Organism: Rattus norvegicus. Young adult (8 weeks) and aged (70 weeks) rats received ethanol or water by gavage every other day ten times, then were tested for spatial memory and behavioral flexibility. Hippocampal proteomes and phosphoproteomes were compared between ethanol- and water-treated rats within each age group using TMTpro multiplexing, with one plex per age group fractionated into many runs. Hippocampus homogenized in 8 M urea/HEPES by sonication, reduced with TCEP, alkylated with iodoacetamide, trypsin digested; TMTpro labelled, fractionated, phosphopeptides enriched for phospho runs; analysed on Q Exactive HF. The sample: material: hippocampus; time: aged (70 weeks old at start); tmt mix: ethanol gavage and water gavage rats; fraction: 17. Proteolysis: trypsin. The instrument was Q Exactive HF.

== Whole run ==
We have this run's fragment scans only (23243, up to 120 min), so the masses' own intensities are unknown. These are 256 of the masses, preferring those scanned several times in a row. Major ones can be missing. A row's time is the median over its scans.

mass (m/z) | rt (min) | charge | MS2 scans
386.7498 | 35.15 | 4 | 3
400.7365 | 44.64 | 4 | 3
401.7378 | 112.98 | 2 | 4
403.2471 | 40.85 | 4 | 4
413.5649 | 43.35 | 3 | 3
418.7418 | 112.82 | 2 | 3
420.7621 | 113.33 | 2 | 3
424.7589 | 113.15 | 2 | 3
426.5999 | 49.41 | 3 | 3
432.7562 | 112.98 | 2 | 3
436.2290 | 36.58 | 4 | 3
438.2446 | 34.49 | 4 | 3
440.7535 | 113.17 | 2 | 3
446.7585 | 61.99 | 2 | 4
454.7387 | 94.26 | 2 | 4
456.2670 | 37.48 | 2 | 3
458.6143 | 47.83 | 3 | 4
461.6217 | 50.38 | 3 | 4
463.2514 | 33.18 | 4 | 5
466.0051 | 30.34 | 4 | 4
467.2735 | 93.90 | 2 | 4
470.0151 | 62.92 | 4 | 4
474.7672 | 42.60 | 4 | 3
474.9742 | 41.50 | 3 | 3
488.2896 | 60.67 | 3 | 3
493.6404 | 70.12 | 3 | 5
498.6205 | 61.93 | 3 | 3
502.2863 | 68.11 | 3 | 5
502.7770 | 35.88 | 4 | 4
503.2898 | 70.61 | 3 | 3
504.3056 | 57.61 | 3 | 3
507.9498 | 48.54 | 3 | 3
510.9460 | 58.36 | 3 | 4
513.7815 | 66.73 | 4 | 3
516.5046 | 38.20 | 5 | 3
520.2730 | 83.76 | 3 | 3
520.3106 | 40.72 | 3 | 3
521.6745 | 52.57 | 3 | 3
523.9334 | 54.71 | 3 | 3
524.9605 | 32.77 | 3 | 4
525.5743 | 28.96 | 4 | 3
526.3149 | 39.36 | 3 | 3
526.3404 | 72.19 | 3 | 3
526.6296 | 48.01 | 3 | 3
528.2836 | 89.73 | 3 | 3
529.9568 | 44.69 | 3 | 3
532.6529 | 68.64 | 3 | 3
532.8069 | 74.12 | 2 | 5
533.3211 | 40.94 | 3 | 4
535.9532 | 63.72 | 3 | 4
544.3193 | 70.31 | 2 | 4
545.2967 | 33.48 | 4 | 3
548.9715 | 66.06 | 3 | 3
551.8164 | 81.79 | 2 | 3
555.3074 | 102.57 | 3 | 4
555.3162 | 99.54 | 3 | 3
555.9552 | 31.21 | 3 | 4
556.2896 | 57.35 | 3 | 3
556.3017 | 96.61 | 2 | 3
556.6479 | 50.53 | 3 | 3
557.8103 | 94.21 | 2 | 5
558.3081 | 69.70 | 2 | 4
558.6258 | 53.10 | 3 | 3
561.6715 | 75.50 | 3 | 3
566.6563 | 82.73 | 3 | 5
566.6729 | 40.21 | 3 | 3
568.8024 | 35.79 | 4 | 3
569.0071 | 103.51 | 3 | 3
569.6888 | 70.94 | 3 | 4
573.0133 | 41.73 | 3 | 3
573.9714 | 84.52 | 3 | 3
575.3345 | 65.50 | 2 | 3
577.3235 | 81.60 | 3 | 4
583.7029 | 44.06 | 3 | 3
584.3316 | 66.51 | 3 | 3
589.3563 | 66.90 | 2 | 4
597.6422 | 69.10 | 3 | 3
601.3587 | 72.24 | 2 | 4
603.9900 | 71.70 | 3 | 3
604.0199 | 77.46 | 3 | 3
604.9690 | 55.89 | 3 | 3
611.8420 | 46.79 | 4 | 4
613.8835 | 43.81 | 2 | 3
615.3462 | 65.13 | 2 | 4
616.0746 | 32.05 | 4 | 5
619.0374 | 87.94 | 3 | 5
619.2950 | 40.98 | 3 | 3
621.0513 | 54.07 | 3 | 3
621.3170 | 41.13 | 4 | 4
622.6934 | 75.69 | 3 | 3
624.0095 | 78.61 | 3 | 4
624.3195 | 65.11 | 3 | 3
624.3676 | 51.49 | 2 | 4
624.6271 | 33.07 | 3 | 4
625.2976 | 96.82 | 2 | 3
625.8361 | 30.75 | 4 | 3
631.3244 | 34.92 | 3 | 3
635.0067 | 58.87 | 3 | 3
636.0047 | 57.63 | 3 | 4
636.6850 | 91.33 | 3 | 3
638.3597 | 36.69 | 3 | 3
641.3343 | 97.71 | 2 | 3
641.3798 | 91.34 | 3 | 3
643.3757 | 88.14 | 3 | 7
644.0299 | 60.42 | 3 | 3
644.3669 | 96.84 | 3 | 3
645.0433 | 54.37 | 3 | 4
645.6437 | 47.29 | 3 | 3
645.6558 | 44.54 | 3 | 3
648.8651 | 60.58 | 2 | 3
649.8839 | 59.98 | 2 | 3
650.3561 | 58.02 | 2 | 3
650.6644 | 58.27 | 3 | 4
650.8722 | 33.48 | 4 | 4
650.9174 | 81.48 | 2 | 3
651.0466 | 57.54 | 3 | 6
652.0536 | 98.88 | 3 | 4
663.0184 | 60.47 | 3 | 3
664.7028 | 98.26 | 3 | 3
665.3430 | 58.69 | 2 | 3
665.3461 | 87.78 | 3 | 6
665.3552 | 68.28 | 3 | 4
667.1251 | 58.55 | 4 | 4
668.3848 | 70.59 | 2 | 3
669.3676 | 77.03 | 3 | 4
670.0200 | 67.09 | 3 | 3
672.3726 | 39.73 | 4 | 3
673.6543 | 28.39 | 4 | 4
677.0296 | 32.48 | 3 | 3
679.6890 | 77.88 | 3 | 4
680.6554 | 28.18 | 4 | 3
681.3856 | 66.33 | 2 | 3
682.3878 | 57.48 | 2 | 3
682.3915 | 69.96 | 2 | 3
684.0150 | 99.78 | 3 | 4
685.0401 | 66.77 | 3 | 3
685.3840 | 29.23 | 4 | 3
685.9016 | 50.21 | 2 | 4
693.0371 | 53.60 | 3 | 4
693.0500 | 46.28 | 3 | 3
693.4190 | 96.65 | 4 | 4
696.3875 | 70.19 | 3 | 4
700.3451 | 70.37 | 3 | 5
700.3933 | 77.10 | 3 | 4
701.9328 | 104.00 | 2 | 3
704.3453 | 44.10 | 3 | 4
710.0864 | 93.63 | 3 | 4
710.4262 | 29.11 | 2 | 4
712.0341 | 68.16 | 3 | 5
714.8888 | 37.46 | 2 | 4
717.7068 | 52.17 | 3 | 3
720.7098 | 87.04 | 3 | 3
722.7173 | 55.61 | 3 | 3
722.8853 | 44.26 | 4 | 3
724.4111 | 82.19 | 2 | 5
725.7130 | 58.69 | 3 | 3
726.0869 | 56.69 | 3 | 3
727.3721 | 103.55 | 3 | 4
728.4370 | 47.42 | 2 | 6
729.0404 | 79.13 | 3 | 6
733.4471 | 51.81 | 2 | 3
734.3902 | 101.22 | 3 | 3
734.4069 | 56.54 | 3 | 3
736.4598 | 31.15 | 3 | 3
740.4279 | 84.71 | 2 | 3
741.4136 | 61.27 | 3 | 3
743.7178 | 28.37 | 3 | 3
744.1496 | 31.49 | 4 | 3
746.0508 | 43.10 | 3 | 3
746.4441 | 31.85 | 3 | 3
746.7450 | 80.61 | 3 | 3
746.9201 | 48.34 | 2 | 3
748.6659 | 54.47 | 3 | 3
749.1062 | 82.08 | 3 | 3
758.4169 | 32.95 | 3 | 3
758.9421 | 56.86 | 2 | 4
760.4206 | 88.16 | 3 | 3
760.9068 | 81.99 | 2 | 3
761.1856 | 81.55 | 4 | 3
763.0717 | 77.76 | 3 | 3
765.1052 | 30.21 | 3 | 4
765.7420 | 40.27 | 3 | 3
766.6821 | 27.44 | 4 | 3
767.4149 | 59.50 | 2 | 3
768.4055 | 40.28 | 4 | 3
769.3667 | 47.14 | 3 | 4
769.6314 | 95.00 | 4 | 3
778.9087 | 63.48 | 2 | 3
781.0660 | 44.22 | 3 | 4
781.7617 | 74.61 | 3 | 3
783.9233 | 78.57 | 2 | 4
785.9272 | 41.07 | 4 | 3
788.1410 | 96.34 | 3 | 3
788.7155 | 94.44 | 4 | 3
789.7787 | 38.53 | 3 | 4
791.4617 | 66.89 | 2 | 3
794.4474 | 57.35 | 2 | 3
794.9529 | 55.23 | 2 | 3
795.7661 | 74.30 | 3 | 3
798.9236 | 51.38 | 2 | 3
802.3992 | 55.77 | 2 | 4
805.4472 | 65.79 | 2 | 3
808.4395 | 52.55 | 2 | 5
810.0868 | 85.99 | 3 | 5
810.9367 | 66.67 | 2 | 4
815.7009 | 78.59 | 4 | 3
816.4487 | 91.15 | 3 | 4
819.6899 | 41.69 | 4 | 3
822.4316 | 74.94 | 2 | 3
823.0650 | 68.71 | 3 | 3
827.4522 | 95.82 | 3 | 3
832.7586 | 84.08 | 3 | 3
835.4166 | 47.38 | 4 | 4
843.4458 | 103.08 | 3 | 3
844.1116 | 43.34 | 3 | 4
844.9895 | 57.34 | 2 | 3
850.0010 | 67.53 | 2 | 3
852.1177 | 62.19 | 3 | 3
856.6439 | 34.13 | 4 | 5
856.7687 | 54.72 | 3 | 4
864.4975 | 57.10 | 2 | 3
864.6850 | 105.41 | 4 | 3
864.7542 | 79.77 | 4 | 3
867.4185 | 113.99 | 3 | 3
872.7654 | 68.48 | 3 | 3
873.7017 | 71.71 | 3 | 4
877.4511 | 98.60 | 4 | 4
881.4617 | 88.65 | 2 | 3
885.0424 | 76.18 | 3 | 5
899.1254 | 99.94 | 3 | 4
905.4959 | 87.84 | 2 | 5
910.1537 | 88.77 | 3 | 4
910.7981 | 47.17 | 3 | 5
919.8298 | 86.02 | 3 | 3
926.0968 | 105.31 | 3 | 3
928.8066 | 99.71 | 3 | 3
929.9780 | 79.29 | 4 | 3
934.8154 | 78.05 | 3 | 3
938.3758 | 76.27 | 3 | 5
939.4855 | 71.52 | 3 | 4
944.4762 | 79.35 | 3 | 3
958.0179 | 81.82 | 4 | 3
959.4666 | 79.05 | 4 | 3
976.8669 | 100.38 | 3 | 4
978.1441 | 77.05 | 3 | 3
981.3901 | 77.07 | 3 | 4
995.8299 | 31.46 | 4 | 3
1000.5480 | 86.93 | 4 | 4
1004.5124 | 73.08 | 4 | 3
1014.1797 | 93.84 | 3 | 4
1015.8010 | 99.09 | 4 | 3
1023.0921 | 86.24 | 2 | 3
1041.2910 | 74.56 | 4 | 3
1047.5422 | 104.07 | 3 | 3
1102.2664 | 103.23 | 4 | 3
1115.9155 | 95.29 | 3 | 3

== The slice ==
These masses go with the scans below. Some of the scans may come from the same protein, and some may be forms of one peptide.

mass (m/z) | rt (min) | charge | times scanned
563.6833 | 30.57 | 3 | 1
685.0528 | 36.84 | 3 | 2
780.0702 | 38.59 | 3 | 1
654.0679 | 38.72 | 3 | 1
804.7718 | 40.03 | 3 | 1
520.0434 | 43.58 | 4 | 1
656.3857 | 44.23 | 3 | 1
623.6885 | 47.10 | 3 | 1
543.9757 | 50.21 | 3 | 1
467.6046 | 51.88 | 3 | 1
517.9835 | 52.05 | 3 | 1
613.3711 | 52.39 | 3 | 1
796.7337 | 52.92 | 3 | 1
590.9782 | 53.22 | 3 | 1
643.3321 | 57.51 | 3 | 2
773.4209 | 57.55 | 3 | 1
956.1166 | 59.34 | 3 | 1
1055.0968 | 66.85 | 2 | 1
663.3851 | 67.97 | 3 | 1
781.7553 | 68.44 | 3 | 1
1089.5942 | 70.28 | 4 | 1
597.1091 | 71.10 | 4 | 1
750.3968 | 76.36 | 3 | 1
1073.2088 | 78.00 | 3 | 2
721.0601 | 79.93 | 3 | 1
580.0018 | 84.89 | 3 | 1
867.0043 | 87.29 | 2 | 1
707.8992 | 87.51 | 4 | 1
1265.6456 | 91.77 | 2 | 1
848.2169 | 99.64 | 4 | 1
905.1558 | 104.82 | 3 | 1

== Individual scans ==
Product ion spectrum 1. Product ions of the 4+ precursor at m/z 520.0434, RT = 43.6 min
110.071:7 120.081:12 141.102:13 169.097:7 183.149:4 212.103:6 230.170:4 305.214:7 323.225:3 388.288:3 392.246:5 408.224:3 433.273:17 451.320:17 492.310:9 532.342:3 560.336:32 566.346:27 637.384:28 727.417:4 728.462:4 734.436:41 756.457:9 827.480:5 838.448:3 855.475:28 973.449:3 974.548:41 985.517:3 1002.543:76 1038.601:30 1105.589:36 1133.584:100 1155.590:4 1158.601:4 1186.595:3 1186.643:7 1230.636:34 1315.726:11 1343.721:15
Peaks accounted for:
451.32	y1 +K(+304.21)
566.35	y2 +D
637.38	y3 +A
734.44	y4 +P
727.42	b3 +(+304.21)-RHE
855.48	b4 +Q
1002.54	b5 +F
1133.58	b6 +M
1230.64	b7 +P
1343.72	b8 +I
838.45	b4-NH3
985.52	b5-NH3
827.48	a4
974.55	a5
1105.59	a6
1315.73	a8
141.10	internal PA-CO
169.10	internal PA
110.07	immonium H
120.08	immonium F
305.21	whole tag
Putative peptide: (+304.21)-RHEQFMPIPADK(+304.21) (confidence 0.99)
Source protein: Proline-rich coiled-coil 2C (Prrc2c, A0ABK0LXS5)

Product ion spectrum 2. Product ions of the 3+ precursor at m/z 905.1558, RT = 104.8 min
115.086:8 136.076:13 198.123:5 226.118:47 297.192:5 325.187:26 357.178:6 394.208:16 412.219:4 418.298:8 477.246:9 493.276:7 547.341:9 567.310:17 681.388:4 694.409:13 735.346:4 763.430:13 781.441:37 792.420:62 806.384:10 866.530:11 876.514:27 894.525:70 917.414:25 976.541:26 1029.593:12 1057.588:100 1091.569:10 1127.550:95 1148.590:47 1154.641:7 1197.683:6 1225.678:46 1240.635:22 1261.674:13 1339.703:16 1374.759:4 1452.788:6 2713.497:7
Peaks accounted for:
917.41	y7
1127.55	y9 +PL
1240.64	y10 +I
1339.70	y11 +V
1452.79	y12 +L
567.31	b2 +(+304.21)-DF
792.42	b4 +PQ
976.54	b6 +LA
1091.57	b7 +D
1148.59	b8 +G
1261.67	b9 +L
1374.76	b10 +L
357.18	internal LADG
Putative peptide: (+304.21)-DFPQLADGLLVIPLPVEEQC(+57.02)R (confidence 0.99)
Source protein: Astrotactin-2 (Astn2, A0A096MK06)

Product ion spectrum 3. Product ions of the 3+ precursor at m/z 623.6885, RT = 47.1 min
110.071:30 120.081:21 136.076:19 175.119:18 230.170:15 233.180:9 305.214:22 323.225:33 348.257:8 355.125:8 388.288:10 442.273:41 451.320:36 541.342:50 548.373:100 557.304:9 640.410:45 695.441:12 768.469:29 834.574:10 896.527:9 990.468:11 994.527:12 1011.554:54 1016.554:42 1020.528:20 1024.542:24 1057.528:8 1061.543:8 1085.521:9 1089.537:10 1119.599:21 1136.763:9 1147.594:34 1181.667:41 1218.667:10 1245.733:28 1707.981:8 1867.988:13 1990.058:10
Peaks accounted for:
451.32	y1 +K(+304.21)
548.37	y2 +P
695.44	y3 +F
442.27	b1 +(+304.21)-H
541.34	b2 +V
640.41	b3 +V
768.47	b4 +Q
896.53	b5 +Q
1011.55	b6 +D
994.53	b6-NH3
110.07	immonium H
120.08	immonium F
136.08	immonium Y
305.21	whole tag
Putative peptide: (+304.21)-HVVQQDYFPK(+304.21) (confidence 0.99)
Source protein: Ran GTPase-activating protein 1 (Rangap1, A0A0G2K5R3)

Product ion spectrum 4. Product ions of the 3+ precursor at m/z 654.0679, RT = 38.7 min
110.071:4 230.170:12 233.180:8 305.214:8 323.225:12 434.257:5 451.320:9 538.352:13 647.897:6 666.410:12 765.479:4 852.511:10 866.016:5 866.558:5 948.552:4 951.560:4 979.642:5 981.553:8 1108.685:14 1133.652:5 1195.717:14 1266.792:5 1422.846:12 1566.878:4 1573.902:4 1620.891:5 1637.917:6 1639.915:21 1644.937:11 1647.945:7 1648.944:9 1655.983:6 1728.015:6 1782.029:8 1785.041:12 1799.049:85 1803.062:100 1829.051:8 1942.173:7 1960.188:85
Peaks accounted for:
451.32	y1 +K(+304.21)
538.35	y2 +S
666.41	y3 +Q
765.48	y4 +V
852.51	y5 +S
981.55	y6 +E
434.26	b1 +(+304.21)-E
866.56	b2 +K(+304.21)
979.64	b3 +I
1108.69	b4 +E
1195.72	b5 +S
647.90	b6^2 +V
1422.85	b7 +Q
1960.19	prec
305.21	whole tag
Putative peptide: (+304.21)-EK(+304.21)IESVQSK(+304.21) (confidence 0.99)
Source protein: FRY like transcription coactivator (Fryl, D3ZQY4)

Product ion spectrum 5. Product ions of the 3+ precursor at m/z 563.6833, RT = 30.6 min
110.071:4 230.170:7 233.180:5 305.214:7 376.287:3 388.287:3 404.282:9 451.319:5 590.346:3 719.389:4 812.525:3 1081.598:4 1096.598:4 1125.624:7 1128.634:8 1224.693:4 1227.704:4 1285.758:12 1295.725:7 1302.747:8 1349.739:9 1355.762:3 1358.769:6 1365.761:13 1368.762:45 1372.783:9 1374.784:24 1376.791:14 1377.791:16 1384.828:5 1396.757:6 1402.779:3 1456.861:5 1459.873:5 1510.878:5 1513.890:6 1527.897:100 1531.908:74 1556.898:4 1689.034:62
Peaks accounted for:
451.32	y1 +K(+304.21)
1285.76	y6
404.28	b1 +(+304.21)-V
590.35	b3 +GE
719.39	b4 +E
376.29	a1
1689.03	prec
305.21	whole tag
Putative peptide: (+304.21)-VGEESK(+304.21)K(+304.21) (confidence 0.90)
Source protein: Phosphatidylinositol 5-phosphate 4-kinase type-2 beta (Pip4k2b, O88377)

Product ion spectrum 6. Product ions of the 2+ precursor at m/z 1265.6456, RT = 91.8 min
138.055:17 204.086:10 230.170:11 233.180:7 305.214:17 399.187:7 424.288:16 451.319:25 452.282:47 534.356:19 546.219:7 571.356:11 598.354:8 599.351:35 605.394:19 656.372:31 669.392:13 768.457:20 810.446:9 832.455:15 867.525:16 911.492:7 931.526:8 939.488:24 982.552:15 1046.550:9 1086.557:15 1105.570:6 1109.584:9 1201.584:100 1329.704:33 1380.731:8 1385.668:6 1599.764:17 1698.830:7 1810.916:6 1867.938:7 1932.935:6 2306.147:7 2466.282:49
Peaks accounted for:
451.32	y1 +K(+304.21)
598.35	y2 +M(+15.99)
669.39	y3 +A
832.46	y4 +Y
931.53	y5 +V
1046.55	y6 +D
1329.70	y9 +PSV
452.28	b1 +(+304.21)-F
599.35	b2 +F
656.37	b3 +G
810.45	b5 +PG
939.49	b6 +E
1086.56	b7 +F
1201.58	b8 +D
1385.67	b10 +PS
1599.76	b12 +VD
1698.83	b13 +V
1932.94	b15 +YA
534.36	y2-CH4SO
605.39	y3-CH4SO
768.46	y4-CH4SO
867.53	y5-CH4SO
982.55	y6-CH4SO
1380.73	y10-CH4SO
1810.92	y14-CH4SO
1867.94	y15-CH4SO
424.29	a1
571.36	a2
911.49	a6
399.19	internal DPSV
546.22	internal PGEFD
305.21	whole tag
Putative peptide: (+304.21)-FFGPGEFDPSVDVYAM(+15.99)K(+304.21) (confidence 0.99)
Source protein: Phosphatidylinositol 5-phosphate 4-kinase type-2 beta (Pip4k2b, O88377)

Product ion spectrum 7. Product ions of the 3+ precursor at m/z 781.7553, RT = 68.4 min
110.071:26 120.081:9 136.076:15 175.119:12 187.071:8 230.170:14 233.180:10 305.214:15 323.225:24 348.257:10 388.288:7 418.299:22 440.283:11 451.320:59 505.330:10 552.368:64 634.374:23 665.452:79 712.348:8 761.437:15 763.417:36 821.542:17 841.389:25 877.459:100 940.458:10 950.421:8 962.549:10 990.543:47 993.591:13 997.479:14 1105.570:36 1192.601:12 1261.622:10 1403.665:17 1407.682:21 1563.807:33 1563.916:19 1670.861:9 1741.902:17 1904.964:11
Peaks accounted for:
451.32	y1 +K(+304.21)
552.37	y2 +T
665.45	y3 +L
821.54	y5 +GV
993.59	y7 +GN(+0.98)
418.30	b1 +(+304.21)-L
505.33	b2 +S
634.37	b3 +E
763.42	b4 +E
877.46	b5 +N
990.54	b6 +I
1105.57	b7 +D
1192.60	b8 +S
1407.68	b11 +SAG
1563.81	y13-NH3
1261.62	b9-H2O
962.55	a6
305.21	whole tag
Putative peptide: (+304.21)-LSEENIDSSAGN(+0.98)GVLTK(+304.21) (confidence 0.98)
Source protein: RAB11-binding protein RELCH (Relch, A0A8I5ZRA1)

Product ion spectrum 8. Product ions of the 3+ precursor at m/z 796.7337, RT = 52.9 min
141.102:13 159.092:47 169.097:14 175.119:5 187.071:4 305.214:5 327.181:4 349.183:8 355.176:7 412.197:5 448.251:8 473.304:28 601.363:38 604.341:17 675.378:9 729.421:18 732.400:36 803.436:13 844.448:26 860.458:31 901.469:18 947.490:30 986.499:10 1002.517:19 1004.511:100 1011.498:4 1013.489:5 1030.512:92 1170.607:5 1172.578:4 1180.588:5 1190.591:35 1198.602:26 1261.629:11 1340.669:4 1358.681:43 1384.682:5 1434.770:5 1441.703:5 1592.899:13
Peaks accounted for:
175.12	y1 +R
349.18	y3 +SS
448.25	y4 +V
604.34	y6 +GV
675.38	y7 +A
732.40	y8 +G
803.44	y9 +A
860.46	y10 +G
947.49	y11 +S
1004.51	y12 +G
1190.59	y13 +W
1261.63	y14 +A
1358.68	y15 +P
473.30	b2 +(+304.21)-PA
601.36	b3 +Q
729.42	b4 +Q
844.45	b5 +D
901.47	b6 +G
1030.51	b7 +E
1198.60	b9 +PA
1384.68	b10 +W
1441.70	b11 +G
986.50	y12-H2O
1172.58	y13-H2O
1340.67	y15-H2O
1013.49	b7-NH3
1180.59	b9-H2O
1002.52	a7
1170.61	a9
141.10	internal PA-CO
169.10	internal PA
187.07	internal GE
355.18	internal PAW
412.20	internal PAWG
159.09	immonium W
305.21	whole tag
Putative peptide: (+304.21)-PAQQDGEPAWGSGAGAGVVSSR (confidence 0.99)
Source protein: Reticulon-1 (Rtn1, Q64548)

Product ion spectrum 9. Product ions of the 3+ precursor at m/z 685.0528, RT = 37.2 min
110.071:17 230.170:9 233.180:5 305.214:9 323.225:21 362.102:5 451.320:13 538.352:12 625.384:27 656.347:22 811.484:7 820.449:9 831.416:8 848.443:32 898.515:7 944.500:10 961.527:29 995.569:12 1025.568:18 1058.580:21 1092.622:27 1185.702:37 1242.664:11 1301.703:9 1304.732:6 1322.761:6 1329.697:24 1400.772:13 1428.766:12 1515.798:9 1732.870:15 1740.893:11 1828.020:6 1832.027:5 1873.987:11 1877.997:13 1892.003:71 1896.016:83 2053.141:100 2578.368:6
Peaks accounted for:
451.32	y1 +K(+304.21)
538.35	y2 +S
625.38	y3 +S
811.48	y5 +SV
898.52	y6 +S
995.57	y7 +P
1092.62	y8 +P
848.44	b4
961.53	b5 +L
1058.58	b6 +P
1242.66	b8 +PS
1329.70	b9 +S
1428.77	b10 +V
1515.80	b11 +S
831.42	b4-NH3
944.50	b5-NH3
656.35	b9-H2O^2
820.45	a4
1301.70	a9
1400.77	a10
2053.14	prec
305.21	whole tag
Putative peptide: (+304.21)-EREELPPSSVSSK(+304.21) (confidence 0.98)
Source protein: RAB11-binding protein RELCH (Relch, A0A8I5ZRA1)

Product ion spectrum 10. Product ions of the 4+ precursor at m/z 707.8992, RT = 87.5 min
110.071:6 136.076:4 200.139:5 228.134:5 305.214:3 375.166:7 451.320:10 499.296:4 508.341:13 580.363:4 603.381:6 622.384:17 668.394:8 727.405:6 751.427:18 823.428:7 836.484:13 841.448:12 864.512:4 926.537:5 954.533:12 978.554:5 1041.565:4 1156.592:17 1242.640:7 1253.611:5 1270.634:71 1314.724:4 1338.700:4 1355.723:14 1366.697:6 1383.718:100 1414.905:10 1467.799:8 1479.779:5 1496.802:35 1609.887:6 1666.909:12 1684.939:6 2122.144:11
Peaks accounted for:
451.32	y1 +K(+304.21)
508.34	y2 +G
622.38	y3 +N
751.43	y4 +E
864.51	y5 +I
978.55	y6 +N
499.30	b2 +(+304.21)-GH
727.41	b4 +LD
841.45	b5 +N
954.53	b6 +I
1041.57	b7 +S
1156.59	b8 +N(+0.98)
1270.63	b9 +N
1383.72	b10 +L
1496.80	b11 +L
1609.89	b12 +I
1666.91	b13 +G
1253.61	b9-NH3
1366.70	b10-NH3
1479.78	b11-NH3
926.54	a6
1242.64	a9
1355.72	a10
200.14	internal NI-CO
228.13	internal NI
110.07	immonium H
305.21	whole tag
Putative peptide: (+304.21)-GHLDNISN(+0.98)NLLIGAINIENGK(+304.21) (confidence 0.90) or (+304.21)-GHLDNISNN(+0.98)LLIGAINIENGK(+304.21) (confidence 0.05)
Source protein: Aconitate hydratase, mitochondrial (Aco2, Q9ER34)

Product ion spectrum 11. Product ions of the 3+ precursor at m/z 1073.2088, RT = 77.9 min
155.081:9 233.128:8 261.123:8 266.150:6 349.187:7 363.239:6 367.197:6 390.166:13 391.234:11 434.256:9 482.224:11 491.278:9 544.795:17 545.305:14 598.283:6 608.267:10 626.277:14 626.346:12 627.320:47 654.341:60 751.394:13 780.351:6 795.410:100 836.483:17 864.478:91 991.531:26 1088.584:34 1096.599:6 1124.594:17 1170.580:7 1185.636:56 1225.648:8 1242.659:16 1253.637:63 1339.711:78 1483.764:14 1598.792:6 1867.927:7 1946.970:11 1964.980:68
Peaks accounted for:
627.32	y7
795.41	y9 +PA
991.53	y11 +PV
1088.58	y12 +P
544.80	y12^2
1185.64	y13 +P
1242.66	y14 +G
1339.71	y15 +P
1483.76	y17 +GS
1598.79	y18 +D
1867.93	y21 +PAT
1964.98	y22 +P
434.26	b1 +(+304.21)-E
491.28	b2 +G
654.34	b3 +Y
751.39	b4 +P
864.48	b5 +L
1124.59	b7 +PY
1253.64	b8 +E
1946.97	y22-H2O
626.35	a3
836.48	a5
1096.60	a7
1225.65	a8
155.08	internal PG
233.13	internal YP-CO
261.12	internal YP
266.15	internal PPA
349.19	internal PGPP
367.20	internal PPAT
390.17	internal PYE
391.23	internal PPPV
482.22	internal PPATD
545.31	internal PGPPPV
Putative peptide: (+304.21)-EGYPLPYEPPATDGSPGPPPVPAPGPGSGR (confidence 0.99)
Source protein: Disks large-associated protein 3 (Dlgap3, P97838)

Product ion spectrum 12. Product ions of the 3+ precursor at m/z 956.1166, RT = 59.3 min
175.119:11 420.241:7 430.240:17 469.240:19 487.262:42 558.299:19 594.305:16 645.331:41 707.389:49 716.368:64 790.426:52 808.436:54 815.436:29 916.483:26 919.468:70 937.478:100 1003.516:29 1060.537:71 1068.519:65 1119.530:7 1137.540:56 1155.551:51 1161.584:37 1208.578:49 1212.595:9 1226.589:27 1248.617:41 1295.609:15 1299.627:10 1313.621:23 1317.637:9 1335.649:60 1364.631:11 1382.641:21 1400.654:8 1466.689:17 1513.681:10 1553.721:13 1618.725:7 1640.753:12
Peaks accounted for:
175.12	y1 +R
430.24	y4 +PSA
487.26	y5 +G
558.30	y6 +A
645.33	y7 +S
716.37	y8 +A
815.44	y9 +V
916.48	y10 +T
1003.52	y11 +S
1060.54	y12 +G
1161.58	y13 +T
1248.62	y14 +S
1335.65	y15 +S
1466.69	y16 +M
1553.72	y17 +S
1640.75	y18 +S
420.24	b1 +(+304.21)-D
594.31	b3 +SS
707.39	b4 +L
808.44	b5 +T
937.48	b6 +E
1068.52	b7 +M
1155.55	b8 +S
1226.59	b9 +A
1313.62	b10 +S
1400.65	b11 +S
1618.73	b13 +MS
1317.64	y15-H2O
790.43	b5-H2O
919.47	b6-H2O
1137.54	b8-H2O
1208.58	b9-H2O
1295.61	b10-H2O
1382.64	b11-H2O
1513.68	b12-H2O
Putative peptide: (+304.21)-DSSLTEMSASSMSSTGSTVASAGPSAR (confidence 0.99)
Source protein: Serine/threonine-protein kinase MARK1 (Mark1, O08678)

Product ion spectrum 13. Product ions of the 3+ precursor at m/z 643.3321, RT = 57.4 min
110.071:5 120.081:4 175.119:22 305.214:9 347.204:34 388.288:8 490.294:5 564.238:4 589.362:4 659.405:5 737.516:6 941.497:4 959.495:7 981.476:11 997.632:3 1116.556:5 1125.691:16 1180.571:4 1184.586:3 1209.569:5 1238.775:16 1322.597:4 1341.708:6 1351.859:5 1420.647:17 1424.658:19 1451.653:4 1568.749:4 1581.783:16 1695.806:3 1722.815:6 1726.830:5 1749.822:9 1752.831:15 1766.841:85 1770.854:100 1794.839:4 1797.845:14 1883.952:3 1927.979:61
Peaks accounted for:
175.12	y1 +R
347.20	y3 +TA
959.50	y9
490.29	b2 +(+304.21)-NA
589.36	b3 +V
1116.56	b7
1581.78	b12
1322.60	y12-NH3
1927.98	prec
120.08	immonium F
305.21	whole tag
Putative peptide: (+304.21)-NAVTQEFGPVPDTAR with a sodium ion in place of a proton (+21.982 Da); the site is not settled (confidence 0.40)
Source protein: Aconitate hydratase, mitochondrial (Aco2, Q9ER34), if the peptide is right

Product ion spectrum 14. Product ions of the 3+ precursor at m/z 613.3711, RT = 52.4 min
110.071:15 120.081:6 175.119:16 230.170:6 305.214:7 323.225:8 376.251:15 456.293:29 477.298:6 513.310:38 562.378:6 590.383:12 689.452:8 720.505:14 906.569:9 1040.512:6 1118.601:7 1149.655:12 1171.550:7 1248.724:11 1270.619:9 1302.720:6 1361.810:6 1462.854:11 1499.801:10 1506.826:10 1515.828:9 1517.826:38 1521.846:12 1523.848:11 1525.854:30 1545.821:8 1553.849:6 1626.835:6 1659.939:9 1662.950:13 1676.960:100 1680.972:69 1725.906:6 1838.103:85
Peaks accounted for:
175.12	y1 +R
720.51	y3 +K(+304.21)L
906.57	y5 +AD
1149.66	y7 +NE
1248.72	y8 +V
1361.81	y9 +L
1462.85	y10 +T
376.25	b1 +(+304.21)-A
477.30	b2 +T
590.38	b3 +L
689.45	b4 +V
1118.60	b8
1838.10	prec
305.21	whole tag
Putative peptide: (+304.21)-ATLVNEADK(+304.21)LR (confidence 0.99)
Source protein: Aminopeptidase N (Anpep, P15684)

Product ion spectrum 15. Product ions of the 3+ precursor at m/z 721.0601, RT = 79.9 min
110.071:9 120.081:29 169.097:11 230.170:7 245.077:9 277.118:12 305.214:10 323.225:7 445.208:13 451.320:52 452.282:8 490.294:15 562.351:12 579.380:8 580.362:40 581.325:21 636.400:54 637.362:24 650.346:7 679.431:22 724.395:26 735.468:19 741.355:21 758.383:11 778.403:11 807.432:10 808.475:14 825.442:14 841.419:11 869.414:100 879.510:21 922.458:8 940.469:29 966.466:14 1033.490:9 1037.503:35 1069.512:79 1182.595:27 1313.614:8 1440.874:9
Peaks accounted for:
451.32	y1 +K(+304.21)
579.38	y2 +Q
636.40	y3 +G
735.47	y4 +V
452.28	b1 +(+304.21)-F
581.33	b2 +E
741.36	b3 +C(+57.02)
869.41	b4 +Q
966.47	b5 +P
1037.50	b6 +A
1313.61	b8 +FE
562.35	y2-NH3
841.42	a4
169.10	internal PA
277.12	internal FE
445.21	internal PAFE
120.08	immonium F
305.21	whole tag
Putative peptide: (+304.21)-FEC(+57.02)QPAFELVGQK(+304.21) (confidence 0.99)
Source protein: CUB and Sushi multiple domains 2 (Csmd2, A0ABK0LJ80)
Another precursor seems to contribute: (+304.21)-GQFSTDELVAEVEK(+304.21) (3+), giving b2 490.29, y2 580.36, b3 637.36, y3 679.43, b4 724.40, y4 808.48, b5 825.44, y5 879.51, b6 940.47, b7 1069.51, b8 1182.60

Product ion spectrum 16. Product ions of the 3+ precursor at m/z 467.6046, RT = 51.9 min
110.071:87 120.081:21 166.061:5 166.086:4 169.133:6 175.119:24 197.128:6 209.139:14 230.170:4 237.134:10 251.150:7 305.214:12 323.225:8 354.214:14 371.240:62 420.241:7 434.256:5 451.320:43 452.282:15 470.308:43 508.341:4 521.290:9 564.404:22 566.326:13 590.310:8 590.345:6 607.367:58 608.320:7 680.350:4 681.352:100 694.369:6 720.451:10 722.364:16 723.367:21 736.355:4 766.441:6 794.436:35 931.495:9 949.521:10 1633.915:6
Peaks accounted for:
175.12	y1 +R
371.24	y3 +PV
470.31	y4 +V
607.37	y5 +H
720.45	y6 +I
949.52	y8 +ND
452.28	b1 +(+304.21)-F
566.33	b2 +N
681.35	b3 +D
794.44	b4 +I
931.50	b5 +H
354.21	y3-NH3
590.35	y5-NH3
766.44	a4
169.13	internal VP-CO
197.13	internal VP
209.14	internal HV-CO
237.13	internal HV
251.15	internal IH
110.07	immonium H
120.08	immonium F
305.21	whole tag
Putative peptide: (+304.21)-FNDIHVPVR (confidence 0.99)
Source protein: Sister chromatid cohesion protein PDS5 homolog A (Pds5a, A4L9P7)

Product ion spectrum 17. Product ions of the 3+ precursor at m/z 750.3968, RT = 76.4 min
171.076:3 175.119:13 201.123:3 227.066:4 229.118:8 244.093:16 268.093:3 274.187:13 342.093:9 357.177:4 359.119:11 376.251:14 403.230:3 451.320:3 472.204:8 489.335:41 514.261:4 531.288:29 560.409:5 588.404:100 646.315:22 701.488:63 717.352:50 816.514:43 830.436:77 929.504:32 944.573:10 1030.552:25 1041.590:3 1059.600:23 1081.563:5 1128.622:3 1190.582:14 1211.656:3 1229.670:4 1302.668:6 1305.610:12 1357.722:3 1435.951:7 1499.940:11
Peaks accounted for:
175.12	y1 +R
274.19	y2 +V
403.23	y3 +E
531.29	y4 +Q
646.32	y5 +D
717.35	y6 +A
830.44	y7 +L
929.50	y8 +V
1030.55	y9 +T
1190.58	y10 +C(+57.02)
1305.61	y11 +D
376.25	b1 +(+304.21)-A
489.34	b2 +L
588.40	b3 +V
701.49	b4 +L
816.51	b5 +D
944.57	b6 +Q
1059.60	b7 +D
514.26	y4-NH3
1041.59	b7-H2O
1302.67	b9-H2O
560.41	a3
201.12	internal TV
229.12	internal LD
244.09	internal DQ
357.18	internal LDQ
359.12	internal DQD
472.20	internal LDQD
Putative peptide: (+304.21)-ALVLDQDC(+57.02)TVLADQEVR (confidence 0.99)
Source protein: Regulator of G-protein signaling 14 (Rgs14, O08773)

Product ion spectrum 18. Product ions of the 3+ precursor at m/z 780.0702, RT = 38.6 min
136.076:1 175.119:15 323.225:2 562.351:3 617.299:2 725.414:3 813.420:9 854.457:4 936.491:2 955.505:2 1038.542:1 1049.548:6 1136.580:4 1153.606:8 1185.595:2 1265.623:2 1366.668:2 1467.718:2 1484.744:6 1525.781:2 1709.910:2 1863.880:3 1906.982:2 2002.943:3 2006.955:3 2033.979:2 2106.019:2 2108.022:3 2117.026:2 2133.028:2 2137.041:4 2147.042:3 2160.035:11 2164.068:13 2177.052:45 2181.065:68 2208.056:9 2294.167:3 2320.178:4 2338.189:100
Peaks accounted for:
175.12	y1 +R
617.30	y6
813.42	y8 +PV
1153.61	y11 +SPR
1484.74	y14 +TTE
1863.88	y17 +SYE
562.35	b3 +(+304.21)-GLS
725.41	b4 +Y
854.46	b5 +E
955.51	b6 +T
1185.60	b8 +TE
1525.78	b11 +SPR
1906.98	b15
2164.07	b18 +AAD
1049.55	y10-NH3
1136.58	y11-NH3
1265.62	y12-NH3
1366.67	y13-NH3
1467.72	y14-NH3
1038.54	b7-H2O
2147.04	b18-NH3
2338.19	prec
136.08	immonium Y
Putative peptide: (+304.21)-GLSYETTESPRPVGQAADR (confidence 0.99)
Source protein: Reticulon-1 (Rtn1, Q64548)

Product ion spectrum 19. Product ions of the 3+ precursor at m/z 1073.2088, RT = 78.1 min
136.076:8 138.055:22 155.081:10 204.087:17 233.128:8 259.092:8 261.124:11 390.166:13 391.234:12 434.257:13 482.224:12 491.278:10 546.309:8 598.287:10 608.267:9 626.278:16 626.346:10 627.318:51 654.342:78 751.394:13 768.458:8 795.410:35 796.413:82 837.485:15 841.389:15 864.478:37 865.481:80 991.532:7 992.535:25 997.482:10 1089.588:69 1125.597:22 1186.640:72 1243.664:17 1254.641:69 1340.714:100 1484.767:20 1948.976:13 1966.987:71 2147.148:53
The same precursor as scan 11 and at about the same time. Recurring here: that scan's b1, b2, b3, b4, b5, y7, y9 and y11.
Peaks accounted for:
627.32	y7
795.41	y9 +PA
991.53	y11 +PV
434.26	b1 +(+304.21)-E
491.28	b2 +G
654.34	b3 +Y
751.39	b4 +P
864.48	b5 +L
626.35	a3
390.17	internal PYE
391.23	internal PPPV
482.22	internal PPATD
136.08	immonium Y
Putative peptide: (+304.21)-EGYPLPYEPPATDGSPGPPPVPAPGPGSGR (confidence 0.90)
Source protein: Disks large-associated protein 3 (Dlgap3, P97838)

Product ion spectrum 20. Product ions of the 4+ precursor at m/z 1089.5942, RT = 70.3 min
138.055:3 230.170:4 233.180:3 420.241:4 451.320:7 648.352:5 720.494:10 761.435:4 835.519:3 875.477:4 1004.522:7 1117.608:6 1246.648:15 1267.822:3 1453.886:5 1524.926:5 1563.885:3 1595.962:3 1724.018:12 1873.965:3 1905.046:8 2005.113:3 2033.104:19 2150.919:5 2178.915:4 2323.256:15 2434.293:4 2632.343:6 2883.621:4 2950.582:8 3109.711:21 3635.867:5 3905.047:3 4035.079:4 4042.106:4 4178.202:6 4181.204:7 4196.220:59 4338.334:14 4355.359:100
Peaks accounted for:
451.32	y1 +K(+304.21)
720.49	y4 +GLV
835.52	y5 +N(+0.98)
1267.82	y6 +K(+304.21)
1453.89	y8 +GE
1524.93	y9 +A
1595.96	y10 +A
1724.02	y12 +GA
2323.26	y18
2883.62	y20 +K(+304.21)Q
3109.71	y22 +PE
420.24	b1 +(+304.21)-D
648.35	b3 +VE
761.44	b4 +L
875.48	b5 +N
1004.52	b6 +E
1117.61	b7 +L
1246.65	b8 +E
1905.05	b11 +PEK(+304.21)
2033.10	b12 +Q
2632.34	b18
3635.87	b26
3905.05	b29 +GLV
2434.29	y19-NH3
2005.11	a12
4355.36	prec
Putative peptide: (+304.21)-DVELNELEPEK(+304.21)QPMNAADGAAAGEK(+304.21)N(+0.98)GLVK(+304.21) (confidence 0.99)
Source protein: Amino acid transporter heavy chain SLC3A2 (Slc3a2, Q794F9)

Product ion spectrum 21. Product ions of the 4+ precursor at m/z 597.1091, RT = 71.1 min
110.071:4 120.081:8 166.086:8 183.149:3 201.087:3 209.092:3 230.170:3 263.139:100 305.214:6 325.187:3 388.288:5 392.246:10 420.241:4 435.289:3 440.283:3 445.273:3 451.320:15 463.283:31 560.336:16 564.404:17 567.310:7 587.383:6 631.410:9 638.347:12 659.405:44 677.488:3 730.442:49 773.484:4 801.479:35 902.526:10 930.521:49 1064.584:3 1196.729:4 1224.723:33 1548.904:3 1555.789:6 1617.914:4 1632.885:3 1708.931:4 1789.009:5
Peaks accounted for:
451.32	y1 +K(+304.21)
564.40	y2 +I
677.49	y3 +I
420.24	b1 +(+304.21)-D
567.31	b2 +F
638.35	b3 +A
1224.72	b6 +PGK(+304.21)
1548.90	b9 +PLN
1708.93	b10 +C(+57.02)
392.25	a1
1196.73	a6
325.19	internal PLN
587.38	internal PGK(+304.21)
120.08	immonium F
305.21	whole tag
Putative peptide: (+304.21)-DFAPGK(+304.21)PLNC(+57.02)IIK(+304.21) (confidence 0.99)
Source protein: Aconitate hydratase, mitochondrial (Aco2, Q9ER34)

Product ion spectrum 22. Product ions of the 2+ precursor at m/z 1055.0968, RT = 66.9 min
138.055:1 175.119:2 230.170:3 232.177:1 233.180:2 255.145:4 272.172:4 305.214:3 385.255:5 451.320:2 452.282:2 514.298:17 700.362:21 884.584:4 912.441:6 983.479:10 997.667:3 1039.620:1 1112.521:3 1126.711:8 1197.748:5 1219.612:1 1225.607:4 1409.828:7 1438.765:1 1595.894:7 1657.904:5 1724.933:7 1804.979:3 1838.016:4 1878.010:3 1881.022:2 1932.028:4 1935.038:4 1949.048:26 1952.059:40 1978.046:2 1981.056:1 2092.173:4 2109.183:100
Peaks accounted for:
175.12	y1 +R
272.17	y2 +P
385.26	y3 +L
514.30	y4 +E
700.36	y6 +AD
912.44	y8 +PD
983.48	y9 +A
1112.52	y10 +E
1225.61	y11 +L
1657.90	y12 +K(+304.21)
452.28	b1 +(+304.21)-F
884.58	b2 +K(+304.21)
997.67	b3 +L
1126.71	b4 +E
1197.75	b5 +A
1409.83	b7 +PD
1595.89	b9 +AD
1724.93	b10 +E
1838.02	b11 +L
255.15	y2-NH3
2109.18	prec
305.21	whole tag
Putative peptide: (+304.21)-FK(+304.21)LEAPDADELPR (confidence 0.99)
Source protein: Aconitate hydratase, mitochondrial (Aco2, Q9ER34)

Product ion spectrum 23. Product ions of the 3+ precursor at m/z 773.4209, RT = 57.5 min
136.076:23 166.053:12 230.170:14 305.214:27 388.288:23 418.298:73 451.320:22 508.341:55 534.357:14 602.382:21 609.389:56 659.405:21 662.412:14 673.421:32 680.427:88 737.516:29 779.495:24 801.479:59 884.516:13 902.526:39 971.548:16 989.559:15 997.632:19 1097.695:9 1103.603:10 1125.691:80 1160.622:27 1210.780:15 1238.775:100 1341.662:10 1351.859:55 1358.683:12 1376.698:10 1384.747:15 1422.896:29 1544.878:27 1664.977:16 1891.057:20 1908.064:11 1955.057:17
Peaks accounted for:
451.32	y1 +K(+304.21)
508.34	y2 +G
609.39	y3 +T
680.43	y4 +A
779.50	y5 +V
418.30	b1 +(+304.21)-L
602.38	b3 +PS
673.42	b4 +A
801.48	b5 +Q
902.53	b6 +T
989.56	b7 +S
1103.60	b8 +N
1160.62	b9 +G
1376.70	b11 +TD
662.41	y4-H2O
884.52	b6-H2O
971.55	b7-H2O
1358.68	b11-H2O
136.08	immonium Y
305.21	whole tag
Putative peptide: (+304.21)-LPSAQTSNGTDYVATGK(+304.21) (confidence 0.99)
Source protein: Proline-rich coiled-coil 2C (Prrc2c, A0ABK0LXS5)

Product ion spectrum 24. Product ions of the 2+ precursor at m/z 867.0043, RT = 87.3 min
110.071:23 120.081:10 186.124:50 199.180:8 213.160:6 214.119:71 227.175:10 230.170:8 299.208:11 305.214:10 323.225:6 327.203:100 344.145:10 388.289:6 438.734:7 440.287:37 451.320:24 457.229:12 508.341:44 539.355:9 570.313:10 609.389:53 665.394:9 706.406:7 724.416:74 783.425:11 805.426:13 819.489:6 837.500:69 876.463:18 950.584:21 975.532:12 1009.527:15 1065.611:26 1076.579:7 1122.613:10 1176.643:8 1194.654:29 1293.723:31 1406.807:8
Peaks accounted for:
451.32	y1 +K(+304.21)
508.34	y2 +G
609.39	y3 +T
724.42	y4 +D
837.50	y5 +I
950.58	y6 +I
1065.61	y7 +D
1194.65	y8 +E
1293.72	y9 +V
1406.81	y10 +I
214.12	b2 +NV
327.20	b3 +L
440.29	b4 +I
539.36	b5 +V
783.43	b7 +ED
706.41	y4-H2O
819.49	y5-H2O
1176.64	y8-H2O
186.12	a2
299.21	a3
199.18	internal LI-CO
213.16	internal VL
227.18	internal LI
344.15	internal VED
457.23	internal IVED
305.21	whole tag
Putative peptide: NVLIVEDIIDTGK(+304.21) (confidence 0.99)
Source protein: Hypoxanthine-guanine phosphoribosyltransferase (Hprt1, P27605)

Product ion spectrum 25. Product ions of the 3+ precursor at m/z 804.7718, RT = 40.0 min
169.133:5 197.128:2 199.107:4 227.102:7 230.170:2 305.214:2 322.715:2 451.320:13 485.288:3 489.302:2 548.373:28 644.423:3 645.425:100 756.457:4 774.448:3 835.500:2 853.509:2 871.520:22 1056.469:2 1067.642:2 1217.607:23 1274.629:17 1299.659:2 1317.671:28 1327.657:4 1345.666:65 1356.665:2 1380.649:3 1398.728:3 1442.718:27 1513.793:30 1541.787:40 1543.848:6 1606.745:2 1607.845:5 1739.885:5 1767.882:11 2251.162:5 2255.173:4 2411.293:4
Peaks accounted for:
451.32	y1 +K(+304.21)
548.37	y2 +P
645.43	y3 +P
871.52	y5 +PE
1067.64	y7 +PV
774.45	b4
1217.61	b9
1274.63	b10 +G
1345.67	b11 +A
1442.72	b12 +P
1541.79	b13 +V
1767.88	b15 +PE
756.46	y4-H2O
853.51	y5-H2O
1327.66	b11-H2O
1317.67	a11
1513.79	a13
1739.89	a15
169.13	internal PV-CO
197.13	internal PV
199.11	internal PE-CO
227.10	internal PE
305.21	whole tag
Putative peptide: (+304.21)-SRPEPSSGDGAPVPEPPK(+304.21) (confidence 0.98)
Source protein: Reticulon-1 (Rtn1, Q64548)

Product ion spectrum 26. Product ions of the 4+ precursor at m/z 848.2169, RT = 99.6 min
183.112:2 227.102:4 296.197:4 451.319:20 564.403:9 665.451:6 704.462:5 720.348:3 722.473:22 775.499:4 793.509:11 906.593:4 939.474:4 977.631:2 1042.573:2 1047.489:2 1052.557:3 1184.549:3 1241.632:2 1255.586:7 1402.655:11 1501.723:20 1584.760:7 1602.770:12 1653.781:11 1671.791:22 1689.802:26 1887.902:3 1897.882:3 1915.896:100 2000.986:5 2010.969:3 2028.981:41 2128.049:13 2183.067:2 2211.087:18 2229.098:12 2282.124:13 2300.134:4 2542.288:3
Peaks accounted for:
451.32	y1 +K(+304.21)
564.40	y2 +L
665.45	y3 +T
722.47	y4 +G
793.51	y5 +A
906.59	y6 +I
977.63	y7 +A
720.35	b4
1047.49	b7 +PET
1184.55	b8 +H
1255.59	b9 +A
1402.66	b10 +F
1501.72	b11 +V
1602.77	b12 +T
1689.80	b13 +S
1915.90	b15 +PE
2028.98	b16 +I
2128.05	b17 +V
2229.10	b18 +T
2300.13	b19 +A
704.46	y4-H2O
775.50	y5-H2O
1584.76	b12-H2O
1671.79	b13-H2O
1897.88	b15-H2O
2010.97	b16-H2O
2211.09	b18-H2O
2282.12	b19-H2O
1887.90	a15
2000.99	a16
227.10	internal PE
Putative peptide: (+304.21)-N(+0.98)DANPETHAFVTSPEIVTALAIAGTLK(+304.21) (confidence 0.80) or (+304.21)-NDAN(+0.98)PETHAFVTSPEIVTALAIAGTLK(+304.21) (confidence 0.15)
Source protein: Aconitate hydratase, mitochondrial (Aco2, Q9ER34)

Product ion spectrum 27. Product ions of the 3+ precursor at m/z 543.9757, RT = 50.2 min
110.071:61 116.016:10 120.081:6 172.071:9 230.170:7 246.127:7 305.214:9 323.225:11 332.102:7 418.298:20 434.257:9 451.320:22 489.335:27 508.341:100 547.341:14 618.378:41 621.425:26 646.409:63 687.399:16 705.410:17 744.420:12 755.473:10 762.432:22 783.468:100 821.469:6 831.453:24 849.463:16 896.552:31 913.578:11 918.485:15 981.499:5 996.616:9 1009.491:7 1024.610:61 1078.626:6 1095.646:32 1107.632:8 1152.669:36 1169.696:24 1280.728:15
Peaks accounted for:
451.32	y1 +K(+304.21)
508.34	y2 +G
621.43	y3 +L
418.30	b1 +(+304.21)-L
489.34	b2 +A
618.38	b3 +E
705.41	b4 +S
762.43	b5 +G
849.46	b6 +S
1009.49	b7 +C(+57.02)
687.40	b4-H2O
744.42	b5-H2O
831.45	b6-H2O
821.47	a6
981.50	a7
305.21	whole tag
Putative peptide: (+304.21)-LAESGSC(+57.02)LGK(+304.21) (confidence 0.99)
Source protein: FAD synthase (rCG_62600, A6J6F7)

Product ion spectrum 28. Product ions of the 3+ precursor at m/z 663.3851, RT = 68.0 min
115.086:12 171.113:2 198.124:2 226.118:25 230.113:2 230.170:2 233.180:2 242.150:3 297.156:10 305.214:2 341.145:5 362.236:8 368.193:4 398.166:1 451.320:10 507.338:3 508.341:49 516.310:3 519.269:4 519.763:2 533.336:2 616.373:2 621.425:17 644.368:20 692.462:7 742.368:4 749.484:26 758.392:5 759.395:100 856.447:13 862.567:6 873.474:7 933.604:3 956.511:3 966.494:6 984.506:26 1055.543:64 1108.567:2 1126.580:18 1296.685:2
Peaks accounted for:
451.32	y1 +K(+304.21)
508.34	y2 +G
621.43	y3 +L
692.46	y4 +A
749.48	y5 +G
862.57	y6 +L
933.60	y7 +A
362.24	b1 +(+304.21)-G
516.31	b3 +PG
644.37	b4 +Q
759.40	b5 +D
856.45	b6 +P
984.51	b7 +Q
1055.54	b8 +A
1126.58	b9 +A
1296.69	b11 +LG
742.37	b5-NH3
966.49	b7-H2O
1108.57	b9-H2O
616.37	a4
956.51	a7
171.11	internal LG
198.12	internal PQ-CO
226.12	internal PQ
242.15	internal ALG
297.16	internal PQA
341.15	internal QDP
368.19	internal PQAA
398.17	internal PGQD
305.21	whole tag
Putative peptide: (+304.21)-GPGQDPQAALGALGK(+304.21) (confidence 0.99)
Source protein: Valine--tRNA ligase (Vars1, Q04462)

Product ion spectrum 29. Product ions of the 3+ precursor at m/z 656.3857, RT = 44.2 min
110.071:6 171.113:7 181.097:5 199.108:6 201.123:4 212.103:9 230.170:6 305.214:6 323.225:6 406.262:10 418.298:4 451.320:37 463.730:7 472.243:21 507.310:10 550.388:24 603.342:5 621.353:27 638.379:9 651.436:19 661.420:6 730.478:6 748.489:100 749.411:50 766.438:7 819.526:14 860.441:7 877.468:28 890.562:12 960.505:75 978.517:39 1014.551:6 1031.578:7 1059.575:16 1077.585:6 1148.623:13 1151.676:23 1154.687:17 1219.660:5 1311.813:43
Peaks accounted for:
451.32	y1 +K(+304.21)
550.39	y2 +V
651.44	y3 +T
748.49	y4 +P
819.53	y5 +A
890.56	y6 +A
406.26	b1 +(+304.21)-T
507.31	b2 +T
621.35	b3 +N
749.41	b4 +Q
877.47	b5 +Q
978.52	b6 +T
1077.59	b7 +V
1148.62	b8 +A
1219.66	b9 +A
730.48	y4-H2O
603.34	b3-H2O
860.44	b5-NH3
960.51	b6-H2O
1059.58	b7-H2O
171.11	internal VA
181.10	internal PT-H2O
199.11	internal PT
201.12	internal TV
305.21	whole tag
Putative peptide: (+304.21)-TTNQQTVAAPTVK(+304.21) (confidence 0.99)
Source protein: Proline-rich coiled-coil 2C (Prrc2c, A0ABK0LXS5)

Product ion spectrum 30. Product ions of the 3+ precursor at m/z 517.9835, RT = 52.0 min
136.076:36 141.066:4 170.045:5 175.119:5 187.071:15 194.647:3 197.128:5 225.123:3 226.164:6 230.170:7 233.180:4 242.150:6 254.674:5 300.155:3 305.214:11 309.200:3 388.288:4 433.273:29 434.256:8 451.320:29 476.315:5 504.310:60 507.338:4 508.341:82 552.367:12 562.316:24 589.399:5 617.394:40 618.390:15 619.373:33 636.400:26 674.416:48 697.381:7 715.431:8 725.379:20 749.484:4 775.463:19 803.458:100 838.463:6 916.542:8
Peaks accounted for:
451.32	y1 +K(+304.21)
226.16	y1^2
508.34	y2 +G
254.67	y2^2
636.40	y3 +Q
749.48	y4 +L
433.27	b1 +(+304.21)-Q
504.31	b2 +A
617.39	b3 +L
674.42	b4 +G
803.46	b5 +E
916.54	b6 +L
618.39	y3-H2O
619.37	y3-NH3
476.32	a2
589.40	a3
775.46	a5
187.07	internal GE
242.15	internal LQ
300.16	internal LGE
305.21	whole tag
Putative peptide: (+304.21)-QALGELQGK(+304.21) (confidence 0.99)
Source protein: FAD synthase (rCG_62600, A6J6F7)

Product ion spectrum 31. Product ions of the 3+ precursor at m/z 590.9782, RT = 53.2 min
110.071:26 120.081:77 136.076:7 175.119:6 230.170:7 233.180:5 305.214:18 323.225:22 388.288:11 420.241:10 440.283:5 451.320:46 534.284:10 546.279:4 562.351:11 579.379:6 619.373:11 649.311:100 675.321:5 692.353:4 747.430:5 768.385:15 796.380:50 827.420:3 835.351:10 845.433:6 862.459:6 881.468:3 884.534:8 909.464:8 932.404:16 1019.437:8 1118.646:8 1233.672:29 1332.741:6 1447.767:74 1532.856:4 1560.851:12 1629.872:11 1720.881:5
Peaks accounted for:
451.32	y1 +K(+304.21)
579.38	y2 +Q
862.46	y5 +N(-17.03)EG
420.24	b1 +(+304.21)-D
534.28	b2 +N
649.31	b3 +D
796.38	b4 +F
909.46	b5 +I
562.35	y2-NH3
619.37	y3-NH3
747.43	y4-H2O
845.43	y5-NH3
768.39	a4
881.47	a5
120.08	immonium F
305.21	whole tag
Putative peptide: (+304.21)-DNDFIN(-17.03)EGQK(+304.21) (confidence 0.60) or (+304.21)-DNDFLNEGQ(-17.03)K(+304.21) (confidence 0.15)
Source protein: Phosphatidylinositol 5-phosphate 4-kinase type-2 beta (Pip4k2b, O88377) (or a close relative), if the peptide is right

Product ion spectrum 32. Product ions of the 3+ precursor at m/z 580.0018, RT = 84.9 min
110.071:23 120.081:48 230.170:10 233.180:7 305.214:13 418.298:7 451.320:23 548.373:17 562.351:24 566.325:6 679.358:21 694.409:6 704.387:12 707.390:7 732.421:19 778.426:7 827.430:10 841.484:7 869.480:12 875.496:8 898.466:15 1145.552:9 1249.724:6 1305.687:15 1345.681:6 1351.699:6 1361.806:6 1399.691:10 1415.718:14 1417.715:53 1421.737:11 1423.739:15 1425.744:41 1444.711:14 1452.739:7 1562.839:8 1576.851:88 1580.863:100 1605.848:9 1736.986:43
Peaks accounted for: nothing assigned
Putative peptide: unknown

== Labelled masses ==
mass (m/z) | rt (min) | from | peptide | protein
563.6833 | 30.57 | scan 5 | (+304.21)-VGEESK(+304.21)K(+304.21) | Pip4k2b
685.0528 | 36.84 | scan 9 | (+304.21)-EREELPPSSVSSK(+304.21) | Relch
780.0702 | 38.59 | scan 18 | (+304.21)-GLSYETTESPRPVGQAADR | Rtn1
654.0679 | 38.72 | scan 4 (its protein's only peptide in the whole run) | (+304.21)-EK(+304.21)IESVQSK(+304.21) | Fryl (rests on one peptide)
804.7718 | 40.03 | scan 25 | (+304.21)-SRPEPSSGDGAPVPEPPK(+304.21) | Rtn1
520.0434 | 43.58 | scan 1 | (+304.21)-RHEQFMPIPADK(+304.21) | Prrc2c
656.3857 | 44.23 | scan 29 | (+304.21)-TTNQQTVAAPTVK(+304.21) | Prrc2c
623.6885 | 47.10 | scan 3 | (+304.21)-HVVQQDYFPK(+304.21) | Rangap1
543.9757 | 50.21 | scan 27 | (+304.21)-LAESGSC(+57.02)LGK(+304.21) | FAD synthase (A6J6F7)
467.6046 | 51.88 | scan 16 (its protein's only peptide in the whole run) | (+304.21)-FNDIHVPVR | Pds5a (rests on one peptide)
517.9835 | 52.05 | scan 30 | (+304.21)-QALGELQGK(+304.21) | FAD synthase (A6J6F7)
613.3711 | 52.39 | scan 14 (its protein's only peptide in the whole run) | (+304.21)-ATLVNEADK(+304.21)LR | Anpep (rests on one peptide)
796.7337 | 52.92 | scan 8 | (+304.21)-PAQQDGEPAWGSGAGAGVVSSR | Rtn1
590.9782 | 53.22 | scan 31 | (+304.21)-DNDFIN(-17.03)EGQK(+304.21) (uncertain) | Pip4k2b (or a close relative), if the peptide is right
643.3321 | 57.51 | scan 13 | (+304.21)-NAVTQEFGPVPDTAR + a sodium ion in place of a proton (+21.982 Da) (site open) (only a guess) | Aco2, if the peptide is right
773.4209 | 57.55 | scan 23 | (+304.21)-LPSAQTSNGTDYVATGK(+304.21) | Prrc2c
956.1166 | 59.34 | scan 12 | (+304.21)-DSSLTEMSASSMSSTGSTVASAGPSAR | Mark1
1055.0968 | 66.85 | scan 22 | (+304.21)-FK(+304.21)LEAPDADELPR | Aco2
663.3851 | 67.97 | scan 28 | (+304.21)-GPGQDPQAALGALGK(+304.21) | Vars1
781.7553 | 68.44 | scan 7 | (+304.21)-LSEENIDSSAGN(+0.98)GVLTK(+304.21) | Relch
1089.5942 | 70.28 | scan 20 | (+304.21)-DVELNELEPEK(+304.21)QPMNAADGAAAGEK(+304.21)N(+0.98)GLVK(+304.21) | Slc3a2
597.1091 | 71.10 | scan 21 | (+304.21)-DFAPGK(+304.21)PLNC(+57.02)IIK(+304.21) | Aco2
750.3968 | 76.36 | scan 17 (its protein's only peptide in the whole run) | (+304.21)-ALVLDQDC(+57.02)TVLADQEVR | Rgs14 (rests on one peptide)
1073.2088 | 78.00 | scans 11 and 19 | (+304.21)-EGYPLPYEPPATDGSPGPPPVPAPGPGSGR | Dlgap3
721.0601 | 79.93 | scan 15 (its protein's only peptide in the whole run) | (+304.21)-FEC(+57.02)QPAFELVGQK(+304.21) | Csmd2 (rests on one peptide)
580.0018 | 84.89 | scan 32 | unknown | -
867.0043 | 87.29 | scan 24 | NVLIVEDIIDTGK(+304.21) | Hprt1
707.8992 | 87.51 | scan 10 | (+304.21)-GHLDNISN(+0.98)NLLIGAINIENGK(+304.21) (site uncertain) | Aco2
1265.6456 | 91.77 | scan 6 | (+304.21)-FFGPGEFDPSVDVYAM(+15.99)K(+304.21) | Pip4k2b
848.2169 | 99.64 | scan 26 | (+304.21)-N(+0.98)DANPETHAFVTSPEIVTALAIAGTLK(+304.21) (site uncertain) | Aco2
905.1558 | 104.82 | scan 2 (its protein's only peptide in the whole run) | (+304.21)-DFPQLADGLLVIPLPVEEQC(+57.02)R | Astn2 (rests on one peptide)

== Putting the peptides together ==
- Scans 1, 23 and 29: 3 peptides of Proline-rich coiled-coil 2C (Prrc2c, A0ABK0LXS5). These scans cover residues 1108-1120, 1380-1391 and 1924-1940 of its 2864 residues.
- Scans 5 and 6: 2 peptides of Phosphatidylinositol 5-phosphate 4-kinase type-2 beta (Pip4k2b, O88377). These scans cover residues 252-258 and 336-352 of its 416 residues. Scan 31 may belong here too.
- Scans 7 and 9: 2 peptides of RAB11-binding protein RELCH (Relch, A0A8I5ZRA1). These scans cover residues 463-475 and 898-914 of its 1226 residues.
- Scans 8, 18 and 25: 3 peptides of Reticulon-1 (Rtn1, Q64548). These scans cover residues 38-59, 363-381 and 531-548 of its 777 residues.
- Scans 10, 21, 22 and 26: 4 peptides of Aconitate hydratase, mitochondrial (Aco2, Q9ER34). These scans cover residues 480-506, 522-534, 608-628 and 731-743 of its 780 residues. Scan 13 may belong here too.
- Scans 27 and 30: 2 peptides of FAD synthase (rCG_62600, A6J6F7). These scans cover residues 272-281 and 372-380 of its 552 residues.